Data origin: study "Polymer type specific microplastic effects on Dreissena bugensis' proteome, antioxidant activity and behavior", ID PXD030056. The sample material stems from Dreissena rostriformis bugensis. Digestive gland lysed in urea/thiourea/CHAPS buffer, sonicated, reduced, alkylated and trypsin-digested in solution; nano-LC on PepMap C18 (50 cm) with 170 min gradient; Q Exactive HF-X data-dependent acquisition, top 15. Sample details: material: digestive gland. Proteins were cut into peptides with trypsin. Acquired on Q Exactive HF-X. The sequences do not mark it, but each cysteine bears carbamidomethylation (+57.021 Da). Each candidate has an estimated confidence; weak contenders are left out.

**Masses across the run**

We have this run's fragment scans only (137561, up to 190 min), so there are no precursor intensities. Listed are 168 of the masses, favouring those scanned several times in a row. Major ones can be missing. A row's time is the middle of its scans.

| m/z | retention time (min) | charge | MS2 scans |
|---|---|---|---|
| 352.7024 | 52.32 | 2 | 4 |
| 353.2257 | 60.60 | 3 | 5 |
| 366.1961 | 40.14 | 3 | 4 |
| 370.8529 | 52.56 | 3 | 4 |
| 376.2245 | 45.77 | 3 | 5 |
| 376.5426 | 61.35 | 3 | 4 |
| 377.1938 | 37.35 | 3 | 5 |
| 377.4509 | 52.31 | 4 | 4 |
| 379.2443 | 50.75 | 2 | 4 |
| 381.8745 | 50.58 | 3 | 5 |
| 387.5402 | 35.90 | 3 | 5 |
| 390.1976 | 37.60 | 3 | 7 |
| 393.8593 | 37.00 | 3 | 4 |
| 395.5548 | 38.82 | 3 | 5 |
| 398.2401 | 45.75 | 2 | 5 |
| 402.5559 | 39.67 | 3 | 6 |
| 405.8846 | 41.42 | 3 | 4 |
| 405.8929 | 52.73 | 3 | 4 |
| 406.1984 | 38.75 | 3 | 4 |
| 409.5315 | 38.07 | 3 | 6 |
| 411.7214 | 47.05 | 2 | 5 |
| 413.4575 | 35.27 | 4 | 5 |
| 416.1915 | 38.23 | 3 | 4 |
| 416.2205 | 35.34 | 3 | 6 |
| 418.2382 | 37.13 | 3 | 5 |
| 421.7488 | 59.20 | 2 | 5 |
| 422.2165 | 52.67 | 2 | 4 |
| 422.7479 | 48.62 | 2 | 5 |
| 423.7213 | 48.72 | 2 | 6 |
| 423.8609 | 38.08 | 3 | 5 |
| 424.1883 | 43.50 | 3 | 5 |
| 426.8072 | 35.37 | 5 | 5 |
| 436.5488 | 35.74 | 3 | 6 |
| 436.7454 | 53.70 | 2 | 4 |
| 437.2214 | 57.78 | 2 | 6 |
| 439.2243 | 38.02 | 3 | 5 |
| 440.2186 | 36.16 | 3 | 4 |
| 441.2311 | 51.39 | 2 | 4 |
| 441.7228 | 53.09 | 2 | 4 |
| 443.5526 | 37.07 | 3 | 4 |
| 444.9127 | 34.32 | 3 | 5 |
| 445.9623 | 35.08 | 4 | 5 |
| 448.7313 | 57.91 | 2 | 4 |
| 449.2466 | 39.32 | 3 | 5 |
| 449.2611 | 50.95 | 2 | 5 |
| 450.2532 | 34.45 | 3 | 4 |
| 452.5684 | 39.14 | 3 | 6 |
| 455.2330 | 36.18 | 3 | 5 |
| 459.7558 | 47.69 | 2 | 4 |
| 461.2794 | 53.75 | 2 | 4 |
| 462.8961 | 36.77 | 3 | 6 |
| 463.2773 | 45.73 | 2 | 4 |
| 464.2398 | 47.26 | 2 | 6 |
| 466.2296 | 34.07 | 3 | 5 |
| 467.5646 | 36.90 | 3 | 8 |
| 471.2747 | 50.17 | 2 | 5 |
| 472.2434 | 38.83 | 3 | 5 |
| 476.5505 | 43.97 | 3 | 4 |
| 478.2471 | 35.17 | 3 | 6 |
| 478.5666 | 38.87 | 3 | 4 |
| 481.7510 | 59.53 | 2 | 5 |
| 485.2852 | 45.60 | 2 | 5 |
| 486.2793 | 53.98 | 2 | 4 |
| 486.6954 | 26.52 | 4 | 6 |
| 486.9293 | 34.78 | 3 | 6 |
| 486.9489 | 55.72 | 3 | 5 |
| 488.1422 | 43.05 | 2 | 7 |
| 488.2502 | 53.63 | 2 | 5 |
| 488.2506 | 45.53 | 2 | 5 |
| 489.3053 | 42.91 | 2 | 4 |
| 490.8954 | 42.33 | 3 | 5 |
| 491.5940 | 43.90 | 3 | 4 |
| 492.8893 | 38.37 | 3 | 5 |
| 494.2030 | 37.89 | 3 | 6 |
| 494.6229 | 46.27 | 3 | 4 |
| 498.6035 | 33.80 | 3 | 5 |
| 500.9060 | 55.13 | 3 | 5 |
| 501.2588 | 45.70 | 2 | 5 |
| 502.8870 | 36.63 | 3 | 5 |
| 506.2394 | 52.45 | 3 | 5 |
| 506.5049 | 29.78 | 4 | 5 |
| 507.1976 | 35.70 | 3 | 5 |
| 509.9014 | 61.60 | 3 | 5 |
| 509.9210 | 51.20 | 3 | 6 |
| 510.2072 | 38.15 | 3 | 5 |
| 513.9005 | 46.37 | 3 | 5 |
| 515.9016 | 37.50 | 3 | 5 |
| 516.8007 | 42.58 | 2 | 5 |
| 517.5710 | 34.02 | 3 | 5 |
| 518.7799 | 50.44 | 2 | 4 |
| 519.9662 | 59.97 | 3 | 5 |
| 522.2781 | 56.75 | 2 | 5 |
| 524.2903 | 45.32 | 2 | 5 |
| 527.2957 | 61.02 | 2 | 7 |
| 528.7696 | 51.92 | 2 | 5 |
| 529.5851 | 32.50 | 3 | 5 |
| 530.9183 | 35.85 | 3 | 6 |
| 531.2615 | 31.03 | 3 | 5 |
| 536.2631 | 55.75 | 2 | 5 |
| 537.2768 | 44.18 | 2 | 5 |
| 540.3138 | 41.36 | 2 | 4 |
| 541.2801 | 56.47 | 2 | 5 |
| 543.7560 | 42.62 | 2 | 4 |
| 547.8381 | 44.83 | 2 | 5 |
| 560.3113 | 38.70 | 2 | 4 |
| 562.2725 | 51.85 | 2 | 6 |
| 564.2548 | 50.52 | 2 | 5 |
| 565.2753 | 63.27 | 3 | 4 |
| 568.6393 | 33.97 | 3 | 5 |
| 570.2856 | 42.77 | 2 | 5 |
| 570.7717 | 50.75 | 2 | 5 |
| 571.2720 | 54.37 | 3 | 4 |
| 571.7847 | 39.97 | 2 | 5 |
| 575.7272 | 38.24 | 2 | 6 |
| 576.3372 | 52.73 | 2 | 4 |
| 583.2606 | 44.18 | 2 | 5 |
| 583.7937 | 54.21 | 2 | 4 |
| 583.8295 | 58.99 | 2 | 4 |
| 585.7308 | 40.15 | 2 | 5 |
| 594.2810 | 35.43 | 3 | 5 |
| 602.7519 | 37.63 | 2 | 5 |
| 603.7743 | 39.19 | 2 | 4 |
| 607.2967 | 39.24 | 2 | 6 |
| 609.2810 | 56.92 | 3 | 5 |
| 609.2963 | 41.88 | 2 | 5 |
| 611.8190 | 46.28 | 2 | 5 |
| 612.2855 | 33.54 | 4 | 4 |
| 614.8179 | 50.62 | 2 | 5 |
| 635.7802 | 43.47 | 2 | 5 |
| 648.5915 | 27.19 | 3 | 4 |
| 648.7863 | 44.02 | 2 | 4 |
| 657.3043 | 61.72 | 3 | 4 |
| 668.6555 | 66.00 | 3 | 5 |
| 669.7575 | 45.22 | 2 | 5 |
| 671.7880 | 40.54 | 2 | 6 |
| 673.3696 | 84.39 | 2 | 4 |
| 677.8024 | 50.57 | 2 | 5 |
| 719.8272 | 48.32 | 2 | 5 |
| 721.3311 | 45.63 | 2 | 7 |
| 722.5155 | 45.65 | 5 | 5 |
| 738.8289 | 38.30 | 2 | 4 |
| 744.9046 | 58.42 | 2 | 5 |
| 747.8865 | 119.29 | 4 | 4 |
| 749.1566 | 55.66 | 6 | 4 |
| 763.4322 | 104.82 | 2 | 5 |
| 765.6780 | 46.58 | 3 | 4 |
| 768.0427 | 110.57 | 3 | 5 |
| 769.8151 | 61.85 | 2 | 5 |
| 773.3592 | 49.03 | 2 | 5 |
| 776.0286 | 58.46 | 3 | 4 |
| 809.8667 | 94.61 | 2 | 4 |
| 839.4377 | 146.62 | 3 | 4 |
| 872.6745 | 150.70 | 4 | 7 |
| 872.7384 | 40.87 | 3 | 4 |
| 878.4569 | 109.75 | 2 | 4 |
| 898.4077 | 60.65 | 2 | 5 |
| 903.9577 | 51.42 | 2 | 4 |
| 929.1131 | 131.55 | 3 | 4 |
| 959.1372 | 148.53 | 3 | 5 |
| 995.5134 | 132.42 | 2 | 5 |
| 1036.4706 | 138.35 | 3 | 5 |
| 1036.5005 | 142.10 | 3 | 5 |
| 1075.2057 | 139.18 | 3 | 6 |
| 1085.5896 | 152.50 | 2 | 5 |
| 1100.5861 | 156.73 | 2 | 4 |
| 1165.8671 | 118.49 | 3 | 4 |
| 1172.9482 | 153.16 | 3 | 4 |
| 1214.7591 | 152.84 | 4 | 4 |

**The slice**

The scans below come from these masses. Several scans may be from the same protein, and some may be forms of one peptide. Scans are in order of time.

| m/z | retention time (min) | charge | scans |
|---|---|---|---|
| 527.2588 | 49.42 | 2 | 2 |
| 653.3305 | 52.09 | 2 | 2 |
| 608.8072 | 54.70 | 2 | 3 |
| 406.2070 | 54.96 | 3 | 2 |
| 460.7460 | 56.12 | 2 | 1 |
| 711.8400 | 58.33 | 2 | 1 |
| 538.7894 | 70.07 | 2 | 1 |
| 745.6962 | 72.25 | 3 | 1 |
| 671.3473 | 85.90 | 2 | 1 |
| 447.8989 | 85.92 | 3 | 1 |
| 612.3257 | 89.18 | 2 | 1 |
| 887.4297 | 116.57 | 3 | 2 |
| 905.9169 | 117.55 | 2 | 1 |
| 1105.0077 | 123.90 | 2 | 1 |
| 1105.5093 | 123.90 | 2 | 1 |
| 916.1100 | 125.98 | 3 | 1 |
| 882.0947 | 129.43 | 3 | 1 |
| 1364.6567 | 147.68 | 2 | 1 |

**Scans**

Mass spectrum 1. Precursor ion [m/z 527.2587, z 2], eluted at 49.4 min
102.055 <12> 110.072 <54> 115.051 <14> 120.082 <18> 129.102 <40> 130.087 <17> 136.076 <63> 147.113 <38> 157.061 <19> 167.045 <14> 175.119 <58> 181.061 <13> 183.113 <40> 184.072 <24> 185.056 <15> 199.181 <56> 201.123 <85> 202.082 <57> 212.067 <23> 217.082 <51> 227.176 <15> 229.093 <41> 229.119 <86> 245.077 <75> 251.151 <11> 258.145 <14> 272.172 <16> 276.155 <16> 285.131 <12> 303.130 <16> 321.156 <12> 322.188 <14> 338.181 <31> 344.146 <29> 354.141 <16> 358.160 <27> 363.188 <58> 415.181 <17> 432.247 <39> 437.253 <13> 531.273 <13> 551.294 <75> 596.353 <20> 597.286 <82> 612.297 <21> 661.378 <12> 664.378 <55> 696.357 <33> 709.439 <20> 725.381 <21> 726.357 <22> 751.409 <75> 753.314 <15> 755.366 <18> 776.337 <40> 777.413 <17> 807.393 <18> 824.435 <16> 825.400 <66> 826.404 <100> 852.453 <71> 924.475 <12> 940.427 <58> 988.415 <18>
Assigned peaks: y1 = 147.11 | y2 = 276.16 | y3 = 363.19 | y5 = 597.29 | y6 = 696.36 | y7 = 825.40 | y8 = 940.43 | b2 = 229.12 | b3 = 358.16 | y1-H2O = 129.10 | y1-NH3 = 130.09 | y2-H2O = 258.15 | y7-H2O = 807.39 | a2 = 201.12 | DEV internal = 344.15 | DEVA internal = 415.18 | imm. E = 102.06 | imm. Y = 136.08
Candidate peptides:
  LDEVAYSEK (secure, 99%)
From: Proteasome subunit alpha type (DPMN_111490, A0A9D4KEQ4, Dreissena polymorpha)

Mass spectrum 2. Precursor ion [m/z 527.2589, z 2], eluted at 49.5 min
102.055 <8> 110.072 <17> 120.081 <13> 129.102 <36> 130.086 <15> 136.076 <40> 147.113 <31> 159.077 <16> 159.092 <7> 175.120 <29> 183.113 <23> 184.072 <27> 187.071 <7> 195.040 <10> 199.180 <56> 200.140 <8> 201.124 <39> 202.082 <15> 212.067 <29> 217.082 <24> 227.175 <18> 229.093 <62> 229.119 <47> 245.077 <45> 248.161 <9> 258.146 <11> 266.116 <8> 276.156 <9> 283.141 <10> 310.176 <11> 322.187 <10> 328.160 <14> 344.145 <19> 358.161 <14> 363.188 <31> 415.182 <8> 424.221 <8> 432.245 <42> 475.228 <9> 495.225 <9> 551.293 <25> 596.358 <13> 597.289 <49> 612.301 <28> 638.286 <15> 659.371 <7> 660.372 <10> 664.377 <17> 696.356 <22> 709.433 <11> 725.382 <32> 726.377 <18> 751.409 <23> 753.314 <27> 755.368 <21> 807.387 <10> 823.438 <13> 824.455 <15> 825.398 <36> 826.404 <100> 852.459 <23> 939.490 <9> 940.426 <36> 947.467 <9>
Same precursor as scan 1 and at about the same time. The peaks in common include scan 1's b3, y1, y2, y3, y5, y6, y7 and y8.
Assigned peaks: y1 = 147.11 | y2 = 276.16 | y3 = 363.19 | y5 = 597.29 | y6 = 696.36 | y7 = 825.40 | y8 = 940.43 | b2 = 229.12 | b3 = 358.16 | y1-H2O = 129.10 | y1-NH3 = 130.09 | y2-H2O = 258.15 | y7-H2O = 807.39 | a2 = 201.12 | DEV internal = 344.15 | DEVA internal = 415.18 | imm. E = 102.06 | imm. Y = 136.08
Candidate peptides:
  LDEVAYSEK (secure, 99%)
From: Proteasome subunit alpha type (DPMN_111490, A0A9D4KEQ4, Dreissena polymorpha)

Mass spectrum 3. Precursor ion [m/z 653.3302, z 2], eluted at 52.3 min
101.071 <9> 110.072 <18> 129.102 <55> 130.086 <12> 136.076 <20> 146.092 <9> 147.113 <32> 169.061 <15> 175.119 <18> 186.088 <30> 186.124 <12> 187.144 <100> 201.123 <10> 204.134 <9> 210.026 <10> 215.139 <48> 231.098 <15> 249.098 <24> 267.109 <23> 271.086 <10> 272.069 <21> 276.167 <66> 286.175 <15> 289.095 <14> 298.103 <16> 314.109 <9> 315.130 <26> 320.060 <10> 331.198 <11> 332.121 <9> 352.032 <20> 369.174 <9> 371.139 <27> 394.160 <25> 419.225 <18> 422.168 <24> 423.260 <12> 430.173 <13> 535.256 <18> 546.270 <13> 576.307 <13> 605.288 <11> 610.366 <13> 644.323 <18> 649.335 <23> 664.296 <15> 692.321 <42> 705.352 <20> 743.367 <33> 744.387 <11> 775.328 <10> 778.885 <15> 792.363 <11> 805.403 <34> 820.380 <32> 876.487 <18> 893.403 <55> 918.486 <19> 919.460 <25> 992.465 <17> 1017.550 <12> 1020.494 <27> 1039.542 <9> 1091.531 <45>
Assigned peaks: y1 = 147.11 | y2 = 204.13 | y5 = 419.23 | y7 = 605.29 | y8 = 692.32 | y9 = 805.40 | y10 = 918.49 | y11 = 1017.55 | b2 = 289.10 | y1-H2O = 129.10 | y1-NH3 = 130.09 | y2-H2O = 186.12 | b2-H2O = 271.09 | b2-NH3 = 272.07 | b3-NH3 = 371.14 | a1 = 101.07 | p-H2O^2 = 644.32
Candidate peptides:
  QCVIISGESGAGK (secure, 99%)
From: Uncharacterized protein (DPMN_114026, A0A9D4KJ51, Dreissena polymorpha)
Further peaks fit a co-eluting peptide: ANEVTQEICDK/2 at m/z 653.80, with b2 = 186.09 | b3 = 315.13 | y3 = 422.17 | y4 = 535.26 | y5 = 664.30 | y7 = 893.40 | y8 = 992.47

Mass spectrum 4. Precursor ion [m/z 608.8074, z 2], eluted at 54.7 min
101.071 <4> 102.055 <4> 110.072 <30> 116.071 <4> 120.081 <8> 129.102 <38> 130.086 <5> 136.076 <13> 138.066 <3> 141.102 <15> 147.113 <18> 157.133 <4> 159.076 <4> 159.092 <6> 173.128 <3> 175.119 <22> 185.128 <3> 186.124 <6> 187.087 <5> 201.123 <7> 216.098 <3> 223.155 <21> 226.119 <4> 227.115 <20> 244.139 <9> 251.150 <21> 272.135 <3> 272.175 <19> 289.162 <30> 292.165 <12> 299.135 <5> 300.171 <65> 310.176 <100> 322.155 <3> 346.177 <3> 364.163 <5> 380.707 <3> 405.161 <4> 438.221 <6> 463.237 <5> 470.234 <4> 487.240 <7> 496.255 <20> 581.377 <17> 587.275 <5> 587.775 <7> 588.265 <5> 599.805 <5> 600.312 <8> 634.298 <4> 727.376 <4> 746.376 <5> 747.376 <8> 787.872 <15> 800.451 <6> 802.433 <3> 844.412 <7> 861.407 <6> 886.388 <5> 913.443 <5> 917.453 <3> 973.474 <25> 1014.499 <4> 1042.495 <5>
Assigned peaks: y1 = 175.12 | y5 = 634.30 | y6 = 747.38 | y8 = 973.47 | y8^2 = 487.24 | b2 = 244.14 | b4 = 470.23 | b5^2 = 292.17 | b7 = 727.38 | b8 = 913.44 | b9 = 1042.50 | b2-NH3 = 227.12 | a9 = 1014.50 | p-H2O^2 = 599.81 | imm. E = 102.06 | imm. W = 159.09
Candidate peptides:
  SRPELGSWER (secure, 99%)
From: Glucosylceramidase (DPMN_085113, A0A9D3YG85, Dreissena polymorpha)

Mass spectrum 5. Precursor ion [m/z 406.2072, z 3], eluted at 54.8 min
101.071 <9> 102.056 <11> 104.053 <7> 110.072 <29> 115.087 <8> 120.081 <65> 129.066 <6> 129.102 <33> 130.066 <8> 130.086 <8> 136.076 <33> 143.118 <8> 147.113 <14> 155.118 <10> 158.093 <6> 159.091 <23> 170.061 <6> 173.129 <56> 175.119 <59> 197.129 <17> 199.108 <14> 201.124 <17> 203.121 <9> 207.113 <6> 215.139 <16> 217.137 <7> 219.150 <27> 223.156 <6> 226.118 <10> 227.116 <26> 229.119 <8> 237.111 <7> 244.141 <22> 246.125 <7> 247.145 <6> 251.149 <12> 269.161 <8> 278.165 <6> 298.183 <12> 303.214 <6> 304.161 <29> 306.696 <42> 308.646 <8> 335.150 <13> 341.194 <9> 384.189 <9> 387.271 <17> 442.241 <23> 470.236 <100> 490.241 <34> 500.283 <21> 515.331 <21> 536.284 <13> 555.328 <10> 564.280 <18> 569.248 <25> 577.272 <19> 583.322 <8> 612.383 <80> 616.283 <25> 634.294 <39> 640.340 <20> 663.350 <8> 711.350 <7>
The same neutral mass as scan 4, in a different charge state and at about the same time. Shared peaks include scan 4's b2, b4, y1 and y5.
Assigned peaks: y1 = 175.12 | y2 = 304.16 | y3 = 490.24 | y4 = 577.27 | y5 = 634.29 | b2 = 244.14 | b3 = 341.19 | b4 = 470.24 | b5 = 583.32 | b6 = 640.34 | y1-NH3 = 158.09 | y3-NH3^2 = 237.11 | y5-H2O = 616.28 | y5-H2O^2 = 308.65 | b2-NH3 = 227.12 | a4 = 442.24 | a5 = 555.33 | imm. E = 102.06 | imm. W = 159.09
Candidate peptides:
  SRPELGSWER (secure, 99%)
From: Glucosylceramidase (DPMN_085113, A0A9D3YG85, Dreissena polymorpha)

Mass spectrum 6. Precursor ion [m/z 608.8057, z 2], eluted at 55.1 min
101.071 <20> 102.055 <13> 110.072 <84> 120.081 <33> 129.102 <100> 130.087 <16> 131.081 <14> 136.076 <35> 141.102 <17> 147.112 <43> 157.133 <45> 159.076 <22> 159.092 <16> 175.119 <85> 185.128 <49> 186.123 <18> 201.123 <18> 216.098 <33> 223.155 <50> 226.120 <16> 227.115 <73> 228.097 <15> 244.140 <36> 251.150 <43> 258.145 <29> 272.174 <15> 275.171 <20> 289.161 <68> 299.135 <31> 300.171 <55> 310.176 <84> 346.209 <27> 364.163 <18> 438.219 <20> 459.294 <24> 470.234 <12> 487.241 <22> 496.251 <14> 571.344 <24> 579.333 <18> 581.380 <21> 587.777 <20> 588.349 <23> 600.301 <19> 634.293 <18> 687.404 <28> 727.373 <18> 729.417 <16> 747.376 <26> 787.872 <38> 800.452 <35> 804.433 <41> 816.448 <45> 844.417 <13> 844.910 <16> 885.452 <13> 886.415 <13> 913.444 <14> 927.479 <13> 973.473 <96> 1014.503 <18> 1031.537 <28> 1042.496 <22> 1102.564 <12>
Same neutral mass as scan 5, in a different charge state and at about the same time. The peaks in common include that scan's b2, b4, y1 and y5.
Assigned peaks: y1 = 175.12 | y5 = 634.29 | y6 = 747.38 | y8 = 973.47 | y8^2 = 487.24 | b2 = 244.14 | b4 = 470.23 | b7 = 727.37 | b8 = 913.44 | b9 = 1042.50 | b2-NH3 = 227.12 | a8 = 885.45 | a9 = 1014.50 | LGS internal = 258.15 | imm. E = 102.06 | imm. W = 159.09
Candidate peptides:
  SRPELGSWER (secure, 99%)
From: Glucosylceramidase (DPMN_085113, A0A9D3YG85, Dreissena polymorpha)

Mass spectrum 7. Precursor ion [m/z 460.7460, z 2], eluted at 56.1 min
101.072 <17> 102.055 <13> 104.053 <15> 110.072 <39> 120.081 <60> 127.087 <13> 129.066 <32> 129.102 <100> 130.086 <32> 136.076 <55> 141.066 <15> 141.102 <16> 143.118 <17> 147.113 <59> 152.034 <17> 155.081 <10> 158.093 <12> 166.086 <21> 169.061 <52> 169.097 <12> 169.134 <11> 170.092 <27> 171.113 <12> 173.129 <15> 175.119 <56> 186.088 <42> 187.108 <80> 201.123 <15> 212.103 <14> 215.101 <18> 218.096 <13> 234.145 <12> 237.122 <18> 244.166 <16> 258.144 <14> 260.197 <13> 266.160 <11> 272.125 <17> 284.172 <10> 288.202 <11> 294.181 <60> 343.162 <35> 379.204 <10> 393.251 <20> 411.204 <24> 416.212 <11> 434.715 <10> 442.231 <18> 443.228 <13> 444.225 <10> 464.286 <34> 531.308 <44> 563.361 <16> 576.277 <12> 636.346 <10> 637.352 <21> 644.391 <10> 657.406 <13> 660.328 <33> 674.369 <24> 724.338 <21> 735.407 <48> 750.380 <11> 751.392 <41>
Assigned peaks: y1 = 147.11 | y2 = 294.18 | y3 = 393.25 | y4 = 464.29 | y5 = 563.36 | y7 = 735.41 | b2 = 186.09 | y1-H2O = 129.10 | y1-NH3 = 130.09 | b2-NH3 = 169.06 | a2 = 158.09 | GDV internal = 272.13 | GDVA internal = 343.16 | imm. Q = 101.07 | imm. F = 120.08
Candidate peptides:
  GQGDVAVFK (secure, 99%)
From: Uncharacterized protein (DPMN_114026, A0A9D4KJ51, Dreissena polymorpha)

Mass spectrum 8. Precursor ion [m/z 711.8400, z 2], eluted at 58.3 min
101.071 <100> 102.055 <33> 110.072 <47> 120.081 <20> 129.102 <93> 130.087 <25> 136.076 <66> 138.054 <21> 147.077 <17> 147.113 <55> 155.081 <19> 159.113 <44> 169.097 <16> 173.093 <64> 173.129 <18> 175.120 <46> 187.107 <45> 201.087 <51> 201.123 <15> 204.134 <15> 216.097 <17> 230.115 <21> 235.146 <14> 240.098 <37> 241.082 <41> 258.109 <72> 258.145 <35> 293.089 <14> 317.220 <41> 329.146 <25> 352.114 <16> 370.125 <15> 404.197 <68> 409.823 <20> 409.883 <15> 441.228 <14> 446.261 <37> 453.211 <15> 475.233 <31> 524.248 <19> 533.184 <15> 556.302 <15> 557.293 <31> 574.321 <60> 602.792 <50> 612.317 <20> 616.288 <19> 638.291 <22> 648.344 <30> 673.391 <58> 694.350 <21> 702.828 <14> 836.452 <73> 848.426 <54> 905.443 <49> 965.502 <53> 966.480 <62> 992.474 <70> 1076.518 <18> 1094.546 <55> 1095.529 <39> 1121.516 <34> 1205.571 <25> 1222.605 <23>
Assigned peaks: y1 = 147.11 | y3 = 317.22 | y4 = 446.26 | y5 = 574.32 | y6 = 673.39 | y7 = 836.45 | y8 = 965.50 | y9 = 1094.55 | y10 = 1222.61 | b2 = 201.09 | b3 = 329.15 | y1-H2O = 129.10 | y1-NH3 = 130.09 | y5-H2O = 556.30 | y5-NH3 = 557.29 | y9-H2O = 1076.52 | y10-NH3 = 1205.57 | y10-H2O^2 = 602.79 | a2 = 173.09 | p-H2O^2 = 702.83 | imm. Q = 101.07 | imm. E = 102.06 | imm. Y = 136.08
Candidate peptides:
  AEQEEYVQEGIK (secure, 99%)
From: Uncharacterized protein (DPMN_114026, A0A9D4KJ51, Dreissena polymorpha)

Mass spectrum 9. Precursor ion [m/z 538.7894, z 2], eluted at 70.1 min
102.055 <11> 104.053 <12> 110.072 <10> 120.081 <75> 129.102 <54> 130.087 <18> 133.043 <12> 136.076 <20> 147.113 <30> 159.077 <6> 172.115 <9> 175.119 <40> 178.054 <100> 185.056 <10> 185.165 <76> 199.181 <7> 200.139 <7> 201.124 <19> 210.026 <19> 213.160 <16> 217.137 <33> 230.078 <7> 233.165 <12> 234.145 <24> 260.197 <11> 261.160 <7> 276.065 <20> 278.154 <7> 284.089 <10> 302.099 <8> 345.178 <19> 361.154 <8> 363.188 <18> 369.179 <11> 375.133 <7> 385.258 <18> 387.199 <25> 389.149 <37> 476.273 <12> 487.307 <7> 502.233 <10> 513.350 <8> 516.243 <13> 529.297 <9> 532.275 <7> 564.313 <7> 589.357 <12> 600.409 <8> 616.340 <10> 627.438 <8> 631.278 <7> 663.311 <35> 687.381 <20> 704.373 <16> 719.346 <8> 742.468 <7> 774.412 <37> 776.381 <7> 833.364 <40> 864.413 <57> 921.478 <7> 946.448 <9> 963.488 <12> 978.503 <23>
Assigned peaks: y1 = 147.11 | y2 = 234.15 | y3 = 363.19 | y4 = 476.27 | y5 = 589.36 | y7 = 864.41 | y8 = 963.49 | b2 = 213.16 | y1-H2O = 129.10 | y1-NH3 = 130.09 | y3-H2O = 345.18 | a2 = 185.17 | VCD internal = 375.13 | CDL internal = 389.15 | CDLI internal = 502.23 | imm. E = 102.06 | imm. C(cam) = 133.04
Candidate peptides:
  IVCDLIESK (probable, 90%)
From: Uncharacterized protein (DPMN_114026, A0A9D4KJ51, Dreissena polymorpha)

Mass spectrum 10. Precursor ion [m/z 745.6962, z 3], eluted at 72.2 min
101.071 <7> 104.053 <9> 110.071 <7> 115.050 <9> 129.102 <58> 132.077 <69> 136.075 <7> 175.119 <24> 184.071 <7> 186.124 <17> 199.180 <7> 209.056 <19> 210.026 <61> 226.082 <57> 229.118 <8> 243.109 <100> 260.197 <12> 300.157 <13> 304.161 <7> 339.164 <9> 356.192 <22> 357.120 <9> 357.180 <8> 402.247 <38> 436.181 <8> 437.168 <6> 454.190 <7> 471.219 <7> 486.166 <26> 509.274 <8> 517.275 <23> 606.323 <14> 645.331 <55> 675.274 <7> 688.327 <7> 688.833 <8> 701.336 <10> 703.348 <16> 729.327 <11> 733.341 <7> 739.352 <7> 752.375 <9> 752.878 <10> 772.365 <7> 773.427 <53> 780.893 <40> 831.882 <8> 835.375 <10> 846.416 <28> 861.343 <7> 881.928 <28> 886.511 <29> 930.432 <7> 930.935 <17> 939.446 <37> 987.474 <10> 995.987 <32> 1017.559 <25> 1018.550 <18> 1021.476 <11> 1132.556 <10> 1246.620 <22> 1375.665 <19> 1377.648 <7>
Assigned peaks: y1 = 175.12 | y3 = 402.25 | y4 = 517.28 | y6 = 703.35 | b13 = 1375.67 | b13^2 = 688.33 | b19-H2O^2 = 1021.48 | p-H2O^3 = 739.35 | imm. M = 104.05 | b13^2 isotope = 688.83
Candidate peptides:
  MFNPANSRAELGSREGDNIR at M+1 (uncertain, 40%)
From: Uncharacterized protein (DPMN_173828, A0A9D4II00, Dreissena polymorpha), if the peptide is right

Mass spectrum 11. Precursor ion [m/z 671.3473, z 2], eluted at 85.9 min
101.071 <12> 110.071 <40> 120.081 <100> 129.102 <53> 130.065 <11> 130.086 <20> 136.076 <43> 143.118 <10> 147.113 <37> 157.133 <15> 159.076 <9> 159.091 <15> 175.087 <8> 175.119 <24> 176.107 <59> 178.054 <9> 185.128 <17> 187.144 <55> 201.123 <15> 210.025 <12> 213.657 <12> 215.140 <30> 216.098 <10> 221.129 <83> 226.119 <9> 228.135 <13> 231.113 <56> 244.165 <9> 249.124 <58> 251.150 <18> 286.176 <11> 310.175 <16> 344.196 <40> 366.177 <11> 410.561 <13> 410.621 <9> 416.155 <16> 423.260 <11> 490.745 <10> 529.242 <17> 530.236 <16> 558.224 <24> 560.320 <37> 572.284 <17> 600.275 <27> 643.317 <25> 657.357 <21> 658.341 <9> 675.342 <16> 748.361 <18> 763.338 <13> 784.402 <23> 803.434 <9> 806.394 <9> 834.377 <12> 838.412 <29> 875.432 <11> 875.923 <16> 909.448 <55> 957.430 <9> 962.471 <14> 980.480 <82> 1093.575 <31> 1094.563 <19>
Assigned peaks: y1 = 147.11 | y2 = 310.18 | y3 = 423.26 | y4 = 560.32 | y5 = 675.34 | y6 = 838.41 | y7 = 909.45 | y8 = 980.48 | y8^2 = 490.75 | y9 = 1093.58 | b2 = 249.12 | y1-H2O = 129.10 | y1-NH3 = 130.09 | y8-H2O = 962.47 | b2-H2O = 231.11 | b3-H2O = 344.20 | a2 = 221.13 | IA-CO internal = 157.13 | IA internal = 185.13 | TI-CO internal = 187.14 | TI internal = 215.14 | HL internal = 251.15 | TIA internal = 286.18 | DHL internal = 366.18 | YDH internal = 416.16 | YDHL internal = 529.24 | imm. H = 110.07 | imm. F = 120.08 | imm. Y = 136.08
Candidate peptides:
  FTIAAYDHLYK (secure, 99%)
From: Glucosylceramidase (DPMN_085113, A0A9D3YG85, Dreissena polymorpha)

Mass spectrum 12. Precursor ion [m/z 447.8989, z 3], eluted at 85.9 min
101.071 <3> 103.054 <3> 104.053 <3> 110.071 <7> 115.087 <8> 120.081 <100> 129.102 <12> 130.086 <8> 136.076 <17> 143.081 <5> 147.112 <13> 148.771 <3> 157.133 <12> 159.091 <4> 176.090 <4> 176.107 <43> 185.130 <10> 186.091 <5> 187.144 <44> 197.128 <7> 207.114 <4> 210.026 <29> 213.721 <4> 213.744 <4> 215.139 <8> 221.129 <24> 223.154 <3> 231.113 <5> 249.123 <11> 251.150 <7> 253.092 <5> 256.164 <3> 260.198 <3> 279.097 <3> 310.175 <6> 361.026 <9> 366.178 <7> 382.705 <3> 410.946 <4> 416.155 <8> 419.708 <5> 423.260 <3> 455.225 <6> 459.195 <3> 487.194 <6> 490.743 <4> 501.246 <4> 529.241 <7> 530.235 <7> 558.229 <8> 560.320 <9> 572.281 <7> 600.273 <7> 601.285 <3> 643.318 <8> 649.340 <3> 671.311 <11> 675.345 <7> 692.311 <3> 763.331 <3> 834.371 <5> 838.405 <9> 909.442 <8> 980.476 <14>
Same neutral mass as scan 11, in a different charge state and at about the same time. The peaks in common include scan 11's y2, y3, y4, y5, y6, y7, y8 and y8^2.
Assigned peaks: y1 = 147.11 | y2 = 310.18 | y3 = 423.26 | y4 = 560.32 | y5 = 675.35 | y6 = 838.41 | y6^2 = 419.71 | y7 = 909.44 | y7^2 = 455.23 | y8 = 980.48 | y8^2 = 490.74 | b2 = 249.12 | y1-H2O = 129.10 | y1-NH3 = 130.09 | b2-H2O = 231.11 | b6-H2O = 649.34 | a2 = 221.13 | AA-CO internal = 115.09 | AA internal = 143.08 | IA-CO internal = 157.13 | IA internal = 185.13 | TI-CO internal = 187.14 | TI-H2O internal = 197.13 | TI internal = 215.14 | HL-CO internal = 223.15 | HL internal = 251.15 | DH internal = 253.09 | IAA internal = 256.16 | YD internal = 279.10 | DHL internal = 366.18 | YDH internal = 416.16 | AYDH internal = 487.19 | YDHL internal = 529.24 | imm. H = 110.07 | imm. F = 120.08 | imm. Y = 136.08
Candidate peptides:
  FTIAAYDHLYK (secure, 99%)
From: Glucosylceramidase (DPMN_085113, A0A9D3YG85, Dreissena polymorpha)

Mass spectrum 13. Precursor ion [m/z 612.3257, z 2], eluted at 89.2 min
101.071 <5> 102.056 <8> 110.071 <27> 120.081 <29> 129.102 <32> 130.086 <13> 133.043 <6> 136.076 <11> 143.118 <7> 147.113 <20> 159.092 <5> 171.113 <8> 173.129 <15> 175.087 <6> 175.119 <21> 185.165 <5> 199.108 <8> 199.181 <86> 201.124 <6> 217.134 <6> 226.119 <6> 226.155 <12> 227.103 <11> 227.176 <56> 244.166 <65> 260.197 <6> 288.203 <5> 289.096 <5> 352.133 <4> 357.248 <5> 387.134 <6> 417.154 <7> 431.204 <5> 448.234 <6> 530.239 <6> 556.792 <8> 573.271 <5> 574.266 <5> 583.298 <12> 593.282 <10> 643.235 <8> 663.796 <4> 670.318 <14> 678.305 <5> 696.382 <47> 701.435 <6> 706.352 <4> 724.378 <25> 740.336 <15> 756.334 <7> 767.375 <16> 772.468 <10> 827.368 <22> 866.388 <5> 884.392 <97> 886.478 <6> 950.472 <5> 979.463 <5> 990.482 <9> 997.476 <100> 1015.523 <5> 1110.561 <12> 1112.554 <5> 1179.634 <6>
Assigned peaks: y1 = 175.12 | y2 = 288.20 | y3 = 448.23 | y5 = 740.34 | y6 = 827.37 | y7 = 884.39 | y8 = 997.48 | y9 = 1110.56 | b2 = 227.18 | y3-NH3 = 431.20 | y4-H2O = 593.28 | y7-H2O = 866.39 | y8-H2O = 979.46 | a2 = 199.18 | LG-CO internal = 143.12 | LG internal = 171.11 | imm. E = 102.06 | imm. C(cam) = 133.04 | imm. Y = 136.08
Candidate peptides:
  ILLGSEYCIR (secure, 99%)
From: Glucosylceramidase (DPMN_085113, A0A9D3YG85, Dreissena polymorpha)

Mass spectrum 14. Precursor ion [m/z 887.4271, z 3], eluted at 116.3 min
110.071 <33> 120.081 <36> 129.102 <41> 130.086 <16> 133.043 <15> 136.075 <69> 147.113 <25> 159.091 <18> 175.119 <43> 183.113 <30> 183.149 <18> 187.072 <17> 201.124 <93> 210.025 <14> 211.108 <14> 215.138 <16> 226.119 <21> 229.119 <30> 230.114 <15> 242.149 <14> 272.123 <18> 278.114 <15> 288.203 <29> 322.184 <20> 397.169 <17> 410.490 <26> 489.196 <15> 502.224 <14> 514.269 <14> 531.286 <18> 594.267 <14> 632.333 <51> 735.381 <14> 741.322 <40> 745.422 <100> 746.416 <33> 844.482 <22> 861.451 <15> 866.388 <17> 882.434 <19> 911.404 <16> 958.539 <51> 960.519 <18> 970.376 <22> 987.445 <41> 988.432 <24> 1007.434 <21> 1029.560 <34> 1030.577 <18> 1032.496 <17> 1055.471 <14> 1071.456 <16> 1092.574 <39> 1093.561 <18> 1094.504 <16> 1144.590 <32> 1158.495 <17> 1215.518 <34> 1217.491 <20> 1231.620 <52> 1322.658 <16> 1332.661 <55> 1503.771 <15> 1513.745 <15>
Assigned peaks: y1 = 175.12 | y2 = 288.20 | y4 = 531.29 | y5 = 632.33 | y6 = 745.42 | y7 = 844.48 | y8 = 958.54 | y9 = 1029.56 | y10 = 1144.59 | y11 = 1231.62 | y12 = 1332.66 | b6 = 741.32 | b10 = 1158.50 | b11 = 1215.52 | y4-NH3 = 514.27 | b8-H2O = 970.38 | AGI internal = 242.15 | imm. H = 110.07 | imm. C(cam) = 133.04
Candidate peptides:
  LHEDM[+15.9949]VCSVAGITSDANVLTNELR (secure, 99%)
From: Proteasome subunit alpha type (DPMN_111490, A0A9D4KEQ4, Dreissena polymorpha)

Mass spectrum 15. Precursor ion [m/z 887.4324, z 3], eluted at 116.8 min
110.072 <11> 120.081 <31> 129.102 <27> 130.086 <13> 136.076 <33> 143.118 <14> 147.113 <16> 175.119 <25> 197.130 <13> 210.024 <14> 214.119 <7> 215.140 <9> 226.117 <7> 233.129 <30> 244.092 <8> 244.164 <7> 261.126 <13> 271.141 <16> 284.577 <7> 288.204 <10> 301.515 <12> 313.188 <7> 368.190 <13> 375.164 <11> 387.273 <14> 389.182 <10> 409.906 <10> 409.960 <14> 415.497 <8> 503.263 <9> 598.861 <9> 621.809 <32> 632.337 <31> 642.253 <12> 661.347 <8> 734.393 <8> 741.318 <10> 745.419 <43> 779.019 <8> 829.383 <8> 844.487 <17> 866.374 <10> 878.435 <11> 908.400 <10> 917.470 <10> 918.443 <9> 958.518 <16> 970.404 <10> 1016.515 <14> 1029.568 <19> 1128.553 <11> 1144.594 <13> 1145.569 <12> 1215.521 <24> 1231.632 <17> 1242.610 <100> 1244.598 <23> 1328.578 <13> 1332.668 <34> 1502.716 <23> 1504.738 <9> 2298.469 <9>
The same precursor as scan 14. Recurring here: that scan's y5, y6, y7, y8, y9, y10, y11 and y12.
Assigned peaks: y1 = 175.12 | y2 = 288.20 | y5 = 632.34 | y6 = 745.42 | y7 = 844.49 | y8 = 958.52 | y9 = 1029.57 | y10 = 1144.59 | y11 = 1231.63 | y12 = 1332.67 | b5 = 642.25 | b6 = 741.32 | b11 = 1215.52 | b12 = 1328.58 | imm. H = 110.07
Candidate peptides:
  LHEDM[+15.9949]VCSVAGITSDANVLTNELR (probable, 90%)
From: Proteasome subunit alpha type (DPMN_111490, A0A9D4KEQ4, Dreissena polymorpha)

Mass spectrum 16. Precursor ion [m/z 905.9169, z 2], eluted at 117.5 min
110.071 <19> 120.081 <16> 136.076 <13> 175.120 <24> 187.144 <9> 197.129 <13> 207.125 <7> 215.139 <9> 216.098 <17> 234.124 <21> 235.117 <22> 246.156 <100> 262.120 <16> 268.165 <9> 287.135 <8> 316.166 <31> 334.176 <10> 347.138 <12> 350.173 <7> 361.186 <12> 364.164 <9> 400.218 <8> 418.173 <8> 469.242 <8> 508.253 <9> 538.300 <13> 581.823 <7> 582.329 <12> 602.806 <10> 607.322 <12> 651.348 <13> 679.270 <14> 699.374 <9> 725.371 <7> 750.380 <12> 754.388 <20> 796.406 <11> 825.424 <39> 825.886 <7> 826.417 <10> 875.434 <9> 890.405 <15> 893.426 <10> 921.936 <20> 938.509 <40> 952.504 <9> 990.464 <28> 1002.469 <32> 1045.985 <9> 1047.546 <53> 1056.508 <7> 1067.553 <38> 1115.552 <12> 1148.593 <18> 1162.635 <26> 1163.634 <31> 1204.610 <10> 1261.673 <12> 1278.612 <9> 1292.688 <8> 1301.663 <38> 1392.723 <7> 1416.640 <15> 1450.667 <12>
Assigned peaks: y1 = 175.12 | y6 = 699.37 | y9 = 1002.47 | y10 = 1115.55 | y11 = 1278.61 | y13 = 1450.67 | b2 = 262.12 | b3 = 361.19 | y7-H2O = 796.41 | b6-NH3 = 679.27 | a2 = 234.12 | imm. F = 120.08 | imm. Y = 136.08
Candidate peptides:
  NFVGDYIGMDENPALR (probable, 90%)
From: Uncharacterized protein (DPMN_114026, A0A9D4KJ51, Dreissena polymorpha)
Further peaks fit a co-eluting peptide: TNMAMLTPSIPDYTVR/2 at m/z 905.44, with b2 = 216.10 | b3 = 347.14 | b4 = 418.17 | y4 = 538.30 | y6 = 750.38 | y9 = 1047.55 | y10 = 1148.59 | y11 = 1261.67 | y12 = 1392.72

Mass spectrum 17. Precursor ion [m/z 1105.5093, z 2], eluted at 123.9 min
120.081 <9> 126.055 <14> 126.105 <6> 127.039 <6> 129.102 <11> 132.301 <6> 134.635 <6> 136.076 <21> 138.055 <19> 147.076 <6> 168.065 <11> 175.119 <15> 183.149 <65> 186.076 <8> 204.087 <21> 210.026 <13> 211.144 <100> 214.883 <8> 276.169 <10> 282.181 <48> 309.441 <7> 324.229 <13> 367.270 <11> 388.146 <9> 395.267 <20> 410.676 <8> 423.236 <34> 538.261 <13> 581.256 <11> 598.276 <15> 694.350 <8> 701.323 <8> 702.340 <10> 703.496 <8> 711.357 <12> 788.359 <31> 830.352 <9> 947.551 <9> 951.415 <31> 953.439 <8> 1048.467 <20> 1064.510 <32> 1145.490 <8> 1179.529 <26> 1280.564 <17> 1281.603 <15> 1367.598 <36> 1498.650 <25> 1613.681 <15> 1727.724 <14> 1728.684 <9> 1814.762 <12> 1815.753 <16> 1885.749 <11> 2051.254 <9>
Assigned peaks: y1 = 175.12 | y2 = 276.17 | y3 = 423.24 | y4 = 538.26 | y5 = 701.32 | y6 = 788.36 | y7 = 951.42 | y8 = 1064.51 | y9 = 1179.53 | y10 = 1280.56 | y11 = 1367.60 | y12 = 1498.65 | y13 = 1613.68 | y14 = 1727.72 | y15 = 1814.76 | y18^2 = 1048.47 | b2 = 211.14 | b3 = 324.23 | b4 = 395.27 | b7 = 711.36 | y9-H2O^2 = 581.26 | b7-NH3 = 694.35 | a2 = 183.15 | a4 = 367.27 | PIA internal = 282.18 | ASND internal = 388.15 | imm. F = 120.08 | imm. Y = 136.08 | y15 isotope = 1815.75
Candidate peptides:
  IPIASNDMSTDIYSYDFTR at M+1 (secure, 99%)
From: Glucosylceramidase (DPMN_085113, A0A9D3YG85, Dreissena polymorpha)

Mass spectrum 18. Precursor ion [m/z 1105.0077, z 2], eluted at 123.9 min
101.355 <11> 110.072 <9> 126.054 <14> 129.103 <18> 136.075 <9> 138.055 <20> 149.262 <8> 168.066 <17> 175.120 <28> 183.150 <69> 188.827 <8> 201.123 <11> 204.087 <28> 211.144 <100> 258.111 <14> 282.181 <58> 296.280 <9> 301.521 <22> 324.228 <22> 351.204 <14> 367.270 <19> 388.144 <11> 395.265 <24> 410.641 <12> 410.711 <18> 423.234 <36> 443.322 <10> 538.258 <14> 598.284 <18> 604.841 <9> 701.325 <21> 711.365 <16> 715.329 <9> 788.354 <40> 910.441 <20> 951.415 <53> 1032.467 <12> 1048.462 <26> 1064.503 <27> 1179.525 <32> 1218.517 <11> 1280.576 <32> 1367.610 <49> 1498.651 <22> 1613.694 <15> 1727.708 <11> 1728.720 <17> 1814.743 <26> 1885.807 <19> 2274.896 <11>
Assigned peaks: y1 = 175.12 | y3 = 423.23 | y4 = 538.26 | y5 = 701.33 | y6 = 788.35 | y7 = 951.42 | y8 = 1064.50 | y9 = 1179.53 | y10 = 1280.58 | y11 = 1367.61 | y12 = 1498.65 | y13 = 1613.69 | y14 = 1727.71 | y15 = 1814.74 | y16 = 1885.81 | y18^2 = 1048.46 | b2 = 211.14 | b3 = 324.23 | b4 = 395.27 | b7 = 711.37 | a2 = 183.15 | a4 = 367.27 | PIA internal = 282.18 | ASND internal = 388.14 | PIASND internal = 598.28 | imm. Y = 136.08 | y14 isotope = 1728.72
Candidate peptides:
  IPIASNDMSTDIYSYDFTR (secure, 99%)
From: Glucosylceramidase (DPMN_085113, A0A9D3YG85, Dreissena polymorpha)

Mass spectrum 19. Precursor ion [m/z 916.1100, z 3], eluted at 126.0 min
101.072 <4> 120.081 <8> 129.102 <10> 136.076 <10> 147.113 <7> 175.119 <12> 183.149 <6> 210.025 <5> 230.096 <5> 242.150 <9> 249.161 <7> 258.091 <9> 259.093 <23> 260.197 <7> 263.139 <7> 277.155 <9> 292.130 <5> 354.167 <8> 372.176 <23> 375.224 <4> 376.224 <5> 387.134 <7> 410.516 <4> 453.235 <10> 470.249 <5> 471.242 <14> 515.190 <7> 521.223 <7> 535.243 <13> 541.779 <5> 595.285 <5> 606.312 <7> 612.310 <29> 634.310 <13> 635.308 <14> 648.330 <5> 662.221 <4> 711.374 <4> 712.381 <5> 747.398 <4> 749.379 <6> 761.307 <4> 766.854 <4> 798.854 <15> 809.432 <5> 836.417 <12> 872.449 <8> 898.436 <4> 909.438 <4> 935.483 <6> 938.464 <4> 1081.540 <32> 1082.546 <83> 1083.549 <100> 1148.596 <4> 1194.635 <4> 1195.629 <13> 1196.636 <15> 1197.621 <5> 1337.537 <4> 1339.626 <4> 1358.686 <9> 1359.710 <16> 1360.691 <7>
Assigned peaks: y1 = 147.11 | y2 = 260.20 | y3 = 375.22 | y5 = 648.33 | y6 = 749.38 | y7 = 836.42 | y8 = 935.48 | y11 = 1339.63 | y13^2 = 798.85 | b2 = 277.16 | b6 = 809.43 | b7 = 938.46 | b9 = 1148.60 | y1-H2O = 129.10 | y13-CH4SO^2 = 766.85 | a2 = 249.16 | p-H2O^3 = 909.44 | imm. Q = 101.07 | imm. Y = 136.08
Candidate peptides:
  YLLQYQEPIPCEQM[+15.9949]VSTLCDLK at M+2 (secure, 99%)
From: Proteasome subunit alpha type (DPMN_111490, A0A9D4KEQ4, Dreissena polymorpha)

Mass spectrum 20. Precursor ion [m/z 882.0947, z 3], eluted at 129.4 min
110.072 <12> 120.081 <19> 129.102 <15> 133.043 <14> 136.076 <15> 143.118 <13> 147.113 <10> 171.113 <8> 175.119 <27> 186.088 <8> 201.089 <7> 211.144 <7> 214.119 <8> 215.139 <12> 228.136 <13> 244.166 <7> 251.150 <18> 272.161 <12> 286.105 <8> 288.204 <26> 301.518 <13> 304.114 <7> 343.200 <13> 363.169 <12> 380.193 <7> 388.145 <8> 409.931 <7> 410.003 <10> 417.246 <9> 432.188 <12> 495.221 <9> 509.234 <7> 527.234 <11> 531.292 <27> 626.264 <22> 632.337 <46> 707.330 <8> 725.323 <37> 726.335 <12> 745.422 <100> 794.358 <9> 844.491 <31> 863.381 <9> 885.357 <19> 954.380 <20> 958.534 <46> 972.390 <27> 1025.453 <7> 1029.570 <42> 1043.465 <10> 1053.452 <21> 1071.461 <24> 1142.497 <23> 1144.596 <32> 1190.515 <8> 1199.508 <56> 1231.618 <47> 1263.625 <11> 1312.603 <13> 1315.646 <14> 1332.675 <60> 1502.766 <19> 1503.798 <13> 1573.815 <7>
Relative to scan 14, this peptide measures about 16.00 Da lighter. The peaks in common include that scan's y5, y6, y7, y8, y9, y10, y11 and y12. Shifted by that mass: that scan's b6 to 725.32, b10 to 1142.50.
Assigned peaks: y1 = 175.12 | y2 = 288.20 | y3 = 417.25 | y4 = 531.29 | y5 = 632.34 | y6 = 745.42 | y7 = 844.49 | y8 = 958.53 | y9 = 1029.57 | y10 = 1144.60 | y11 = 1231.62 | y12 = 1332.68 | y15 = 1573.82 | b2 = 251.15 | b3 = 380.19 | b4 = 495.22 | b5 = 626.26 | b6 = 725.32 | b6^2 = 363.17 | b7 = 885.36 | b8 = 972.39 | b9 = 1071.46 | b10 = 1142.50 | b12 = 1312.60 | b13^2 = 707.33 | y12-NH3 = 1315.65 | b8-H2O = 954.38 | b9-H2O = 1053.45 | b9-H2O^2 = 527.23 | a9 = 1043.47 | VA-CO internal = 143.12 | VA internal = 171.11 | AN internal = 186.09 | NV internal = 214.12 | IT internal = 215.14 | VAG internal = 228.14 | GIT internal = 272.16 | TSD-H2O internal = 286.11 | TSD internal = 304.11 | AGIT internal = 343.20 | SDAN internal = 388.15 | imm. H = 110.07 | imm. C(cam) = 133.04
Candidate peptides:
  LHEDMVCSVAGITSDANVLTNELR (secure, 99%)
From: Proteasome subunit alpha type (DPMN_111490, A0A9D4KEQ4, Dreissena polymorpha)

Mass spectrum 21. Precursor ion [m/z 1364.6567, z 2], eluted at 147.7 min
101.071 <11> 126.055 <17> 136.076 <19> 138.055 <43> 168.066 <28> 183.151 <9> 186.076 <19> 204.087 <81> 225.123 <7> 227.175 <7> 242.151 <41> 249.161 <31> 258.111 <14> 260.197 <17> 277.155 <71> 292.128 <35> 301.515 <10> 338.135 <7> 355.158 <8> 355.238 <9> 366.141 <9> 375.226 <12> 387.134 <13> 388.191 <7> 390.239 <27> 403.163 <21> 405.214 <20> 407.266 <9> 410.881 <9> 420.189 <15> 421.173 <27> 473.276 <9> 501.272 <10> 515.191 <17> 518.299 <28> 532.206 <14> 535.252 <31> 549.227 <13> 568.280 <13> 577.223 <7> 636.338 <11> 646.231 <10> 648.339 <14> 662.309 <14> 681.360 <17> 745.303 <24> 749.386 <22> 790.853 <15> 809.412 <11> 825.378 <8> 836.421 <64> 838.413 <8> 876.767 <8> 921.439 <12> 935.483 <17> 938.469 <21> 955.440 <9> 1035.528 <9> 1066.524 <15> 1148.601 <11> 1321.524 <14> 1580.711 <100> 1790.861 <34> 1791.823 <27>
Assigned peaks: y2 = 260.20 | y3 = 375.23 | y4 = 535.25 | y5 = 648.34 | y6 = 749.39 | y7 = 836.42 | y8 = 935.48 | y9 = 1066.52 | y11^2 = 662.31 | y13 = 1580.71 | y13^2 = 790.85 | y15 = 1790.86 | b2 = 277.16 | b3 = 390.24 | b4 = 518.30 | b5 = 681.36 | b6 = 809.41 | b7 = 938.47 | b8 = 1035.53 | b9 = 1148.60 | b4-NH3 = 501.27 | b7-NH3 = 921.44 | a2 = 249.16 | LL internal = 227.18 | LQ internal = 242.15 | QE internal = 258.11 | QY internal = 292.13 | PCE internal = 387.13 | YQE-H2O internal = 403.16 | LQY internal = 405.21 | QYQ internal = 420.19 | YQE internal = 421.17 | PCEQ internal = 515.19 | QYQE internal = 549.23 | PCEQM internal = 646.23 | PCEQMV internal = 745.30 | imm. Q = 101.07 | imm. Y = 136.08
Candidate peptides:
  YLLQYQEPIPCEQMVSTLCDLK (secure, 99%)
From: Proteasome subunit alpha type (DPMN_111490, A0A9D4KEQ4, Dreissena polymorpha)

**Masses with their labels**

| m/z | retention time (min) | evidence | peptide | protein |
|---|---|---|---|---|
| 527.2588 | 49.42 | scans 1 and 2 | LDEVAYSEK | Proteasome subunit alpha type (A0A9D4KEQ4) |
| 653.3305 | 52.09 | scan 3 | QCVIISGESGAGK | Uncharacterized protein (A0A9D4KJ51) |
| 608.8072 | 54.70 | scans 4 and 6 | SRPELGSWER | Glucosylceramidase (A0A9D3YG85) |
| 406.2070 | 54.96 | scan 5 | SRPELGSWER | Glucosylceramidase (A0A9D3YG85) |
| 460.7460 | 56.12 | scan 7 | GQGDVAVFK | Uncharacterized protein (A0A9D4KJ51) |
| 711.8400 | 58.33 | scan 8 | AEQEEYVQEGIK | Uncharacterized protein (A0A9D4KJ51) |
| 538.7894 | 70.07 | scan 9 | IVCDLIESK | Uncharacterized protein (A0A9D4KJ51) |
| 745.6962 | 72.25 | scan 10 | MFNPANSRAELGSREGDNIR at M+1 (only a guess) | Uncharacterized protein (A0A9D4II00), if the peptide is right |
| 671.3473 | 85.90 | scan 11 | FTIAAYDHLYK | Glucosylceramidase (A0A9D3YG85) |
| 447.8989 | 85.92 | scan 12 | FTIAAYDHLYK | Glucosylceramidase (A0A9D3YG85) |
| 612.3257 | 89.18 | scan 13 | ILLGSEYCIR | Glucosylceramidase (A0A9D3YG85) |
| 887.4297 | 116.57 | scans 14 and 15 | LHEDM[+15.9949]VCSVAGITSDANVLTNELR | Proteasome subunit alpha type (A0A9D4KEQ4) |
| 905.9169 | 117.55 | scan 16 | NFVGDYIGMDENPALR | Uncharacterized protein (A0A9D4KJ51) |
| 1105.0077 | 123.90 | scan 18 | IPIASNDMSTDIYSYDFTR | Glucosylceramidase (A0A9D3YG85) |
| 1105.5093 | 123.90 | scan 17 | IPIASNDMSTDIYSYDFTR at M+1 | Glucosylceramidase (A0A9D3YG85) |
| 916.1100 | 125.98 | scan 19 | YLLQYQEPIPCEQM[+15.9949]VSTLCDLK at M+2 | Proteasome subunit alpha type (A0A9D4KEQ4) |
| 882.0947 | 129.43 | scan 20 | LHEDMVCSVAGITSDANVLTNELR | Proteasome subunit alpha type (A0A9D4KEQ4) |
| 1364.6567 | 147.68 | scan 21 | YLLQYQEPIPCEQMVSTLCDLK | Proteasome subunit alpha type (A0A9D4KEQ4) |

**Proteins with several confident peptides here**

- Scans 1, 2, 14, 15, 19, 20 and 21: 3 peptides of Proteasome subunit alpha type (DPMN_111490, A0A9D4KEQ4, Dreissena polymorpha). These scans cover residues 56-64, 68-91 and 97-118 of its 125 residues.
- Scans 3, 7, 8, 9 and 16: 5 peptides of Uncharacterized protein (DPMN_114026, A0A9D4KJ51, Dreissena polymorpha). These scans cover residues 83-95, 400-411, 422-430, 716-731 and 876-884 of its 1085 residues.
- Scans 4, 5, 6, 11, 12, 13, 17 and 18: 4 peptides of Glucosylceramidase (DPMN_085113, A0A9D3YG85, Dreissena polymorpha). These scans cover residues 137-155, 163-173 and 357-376 of its 523 residues.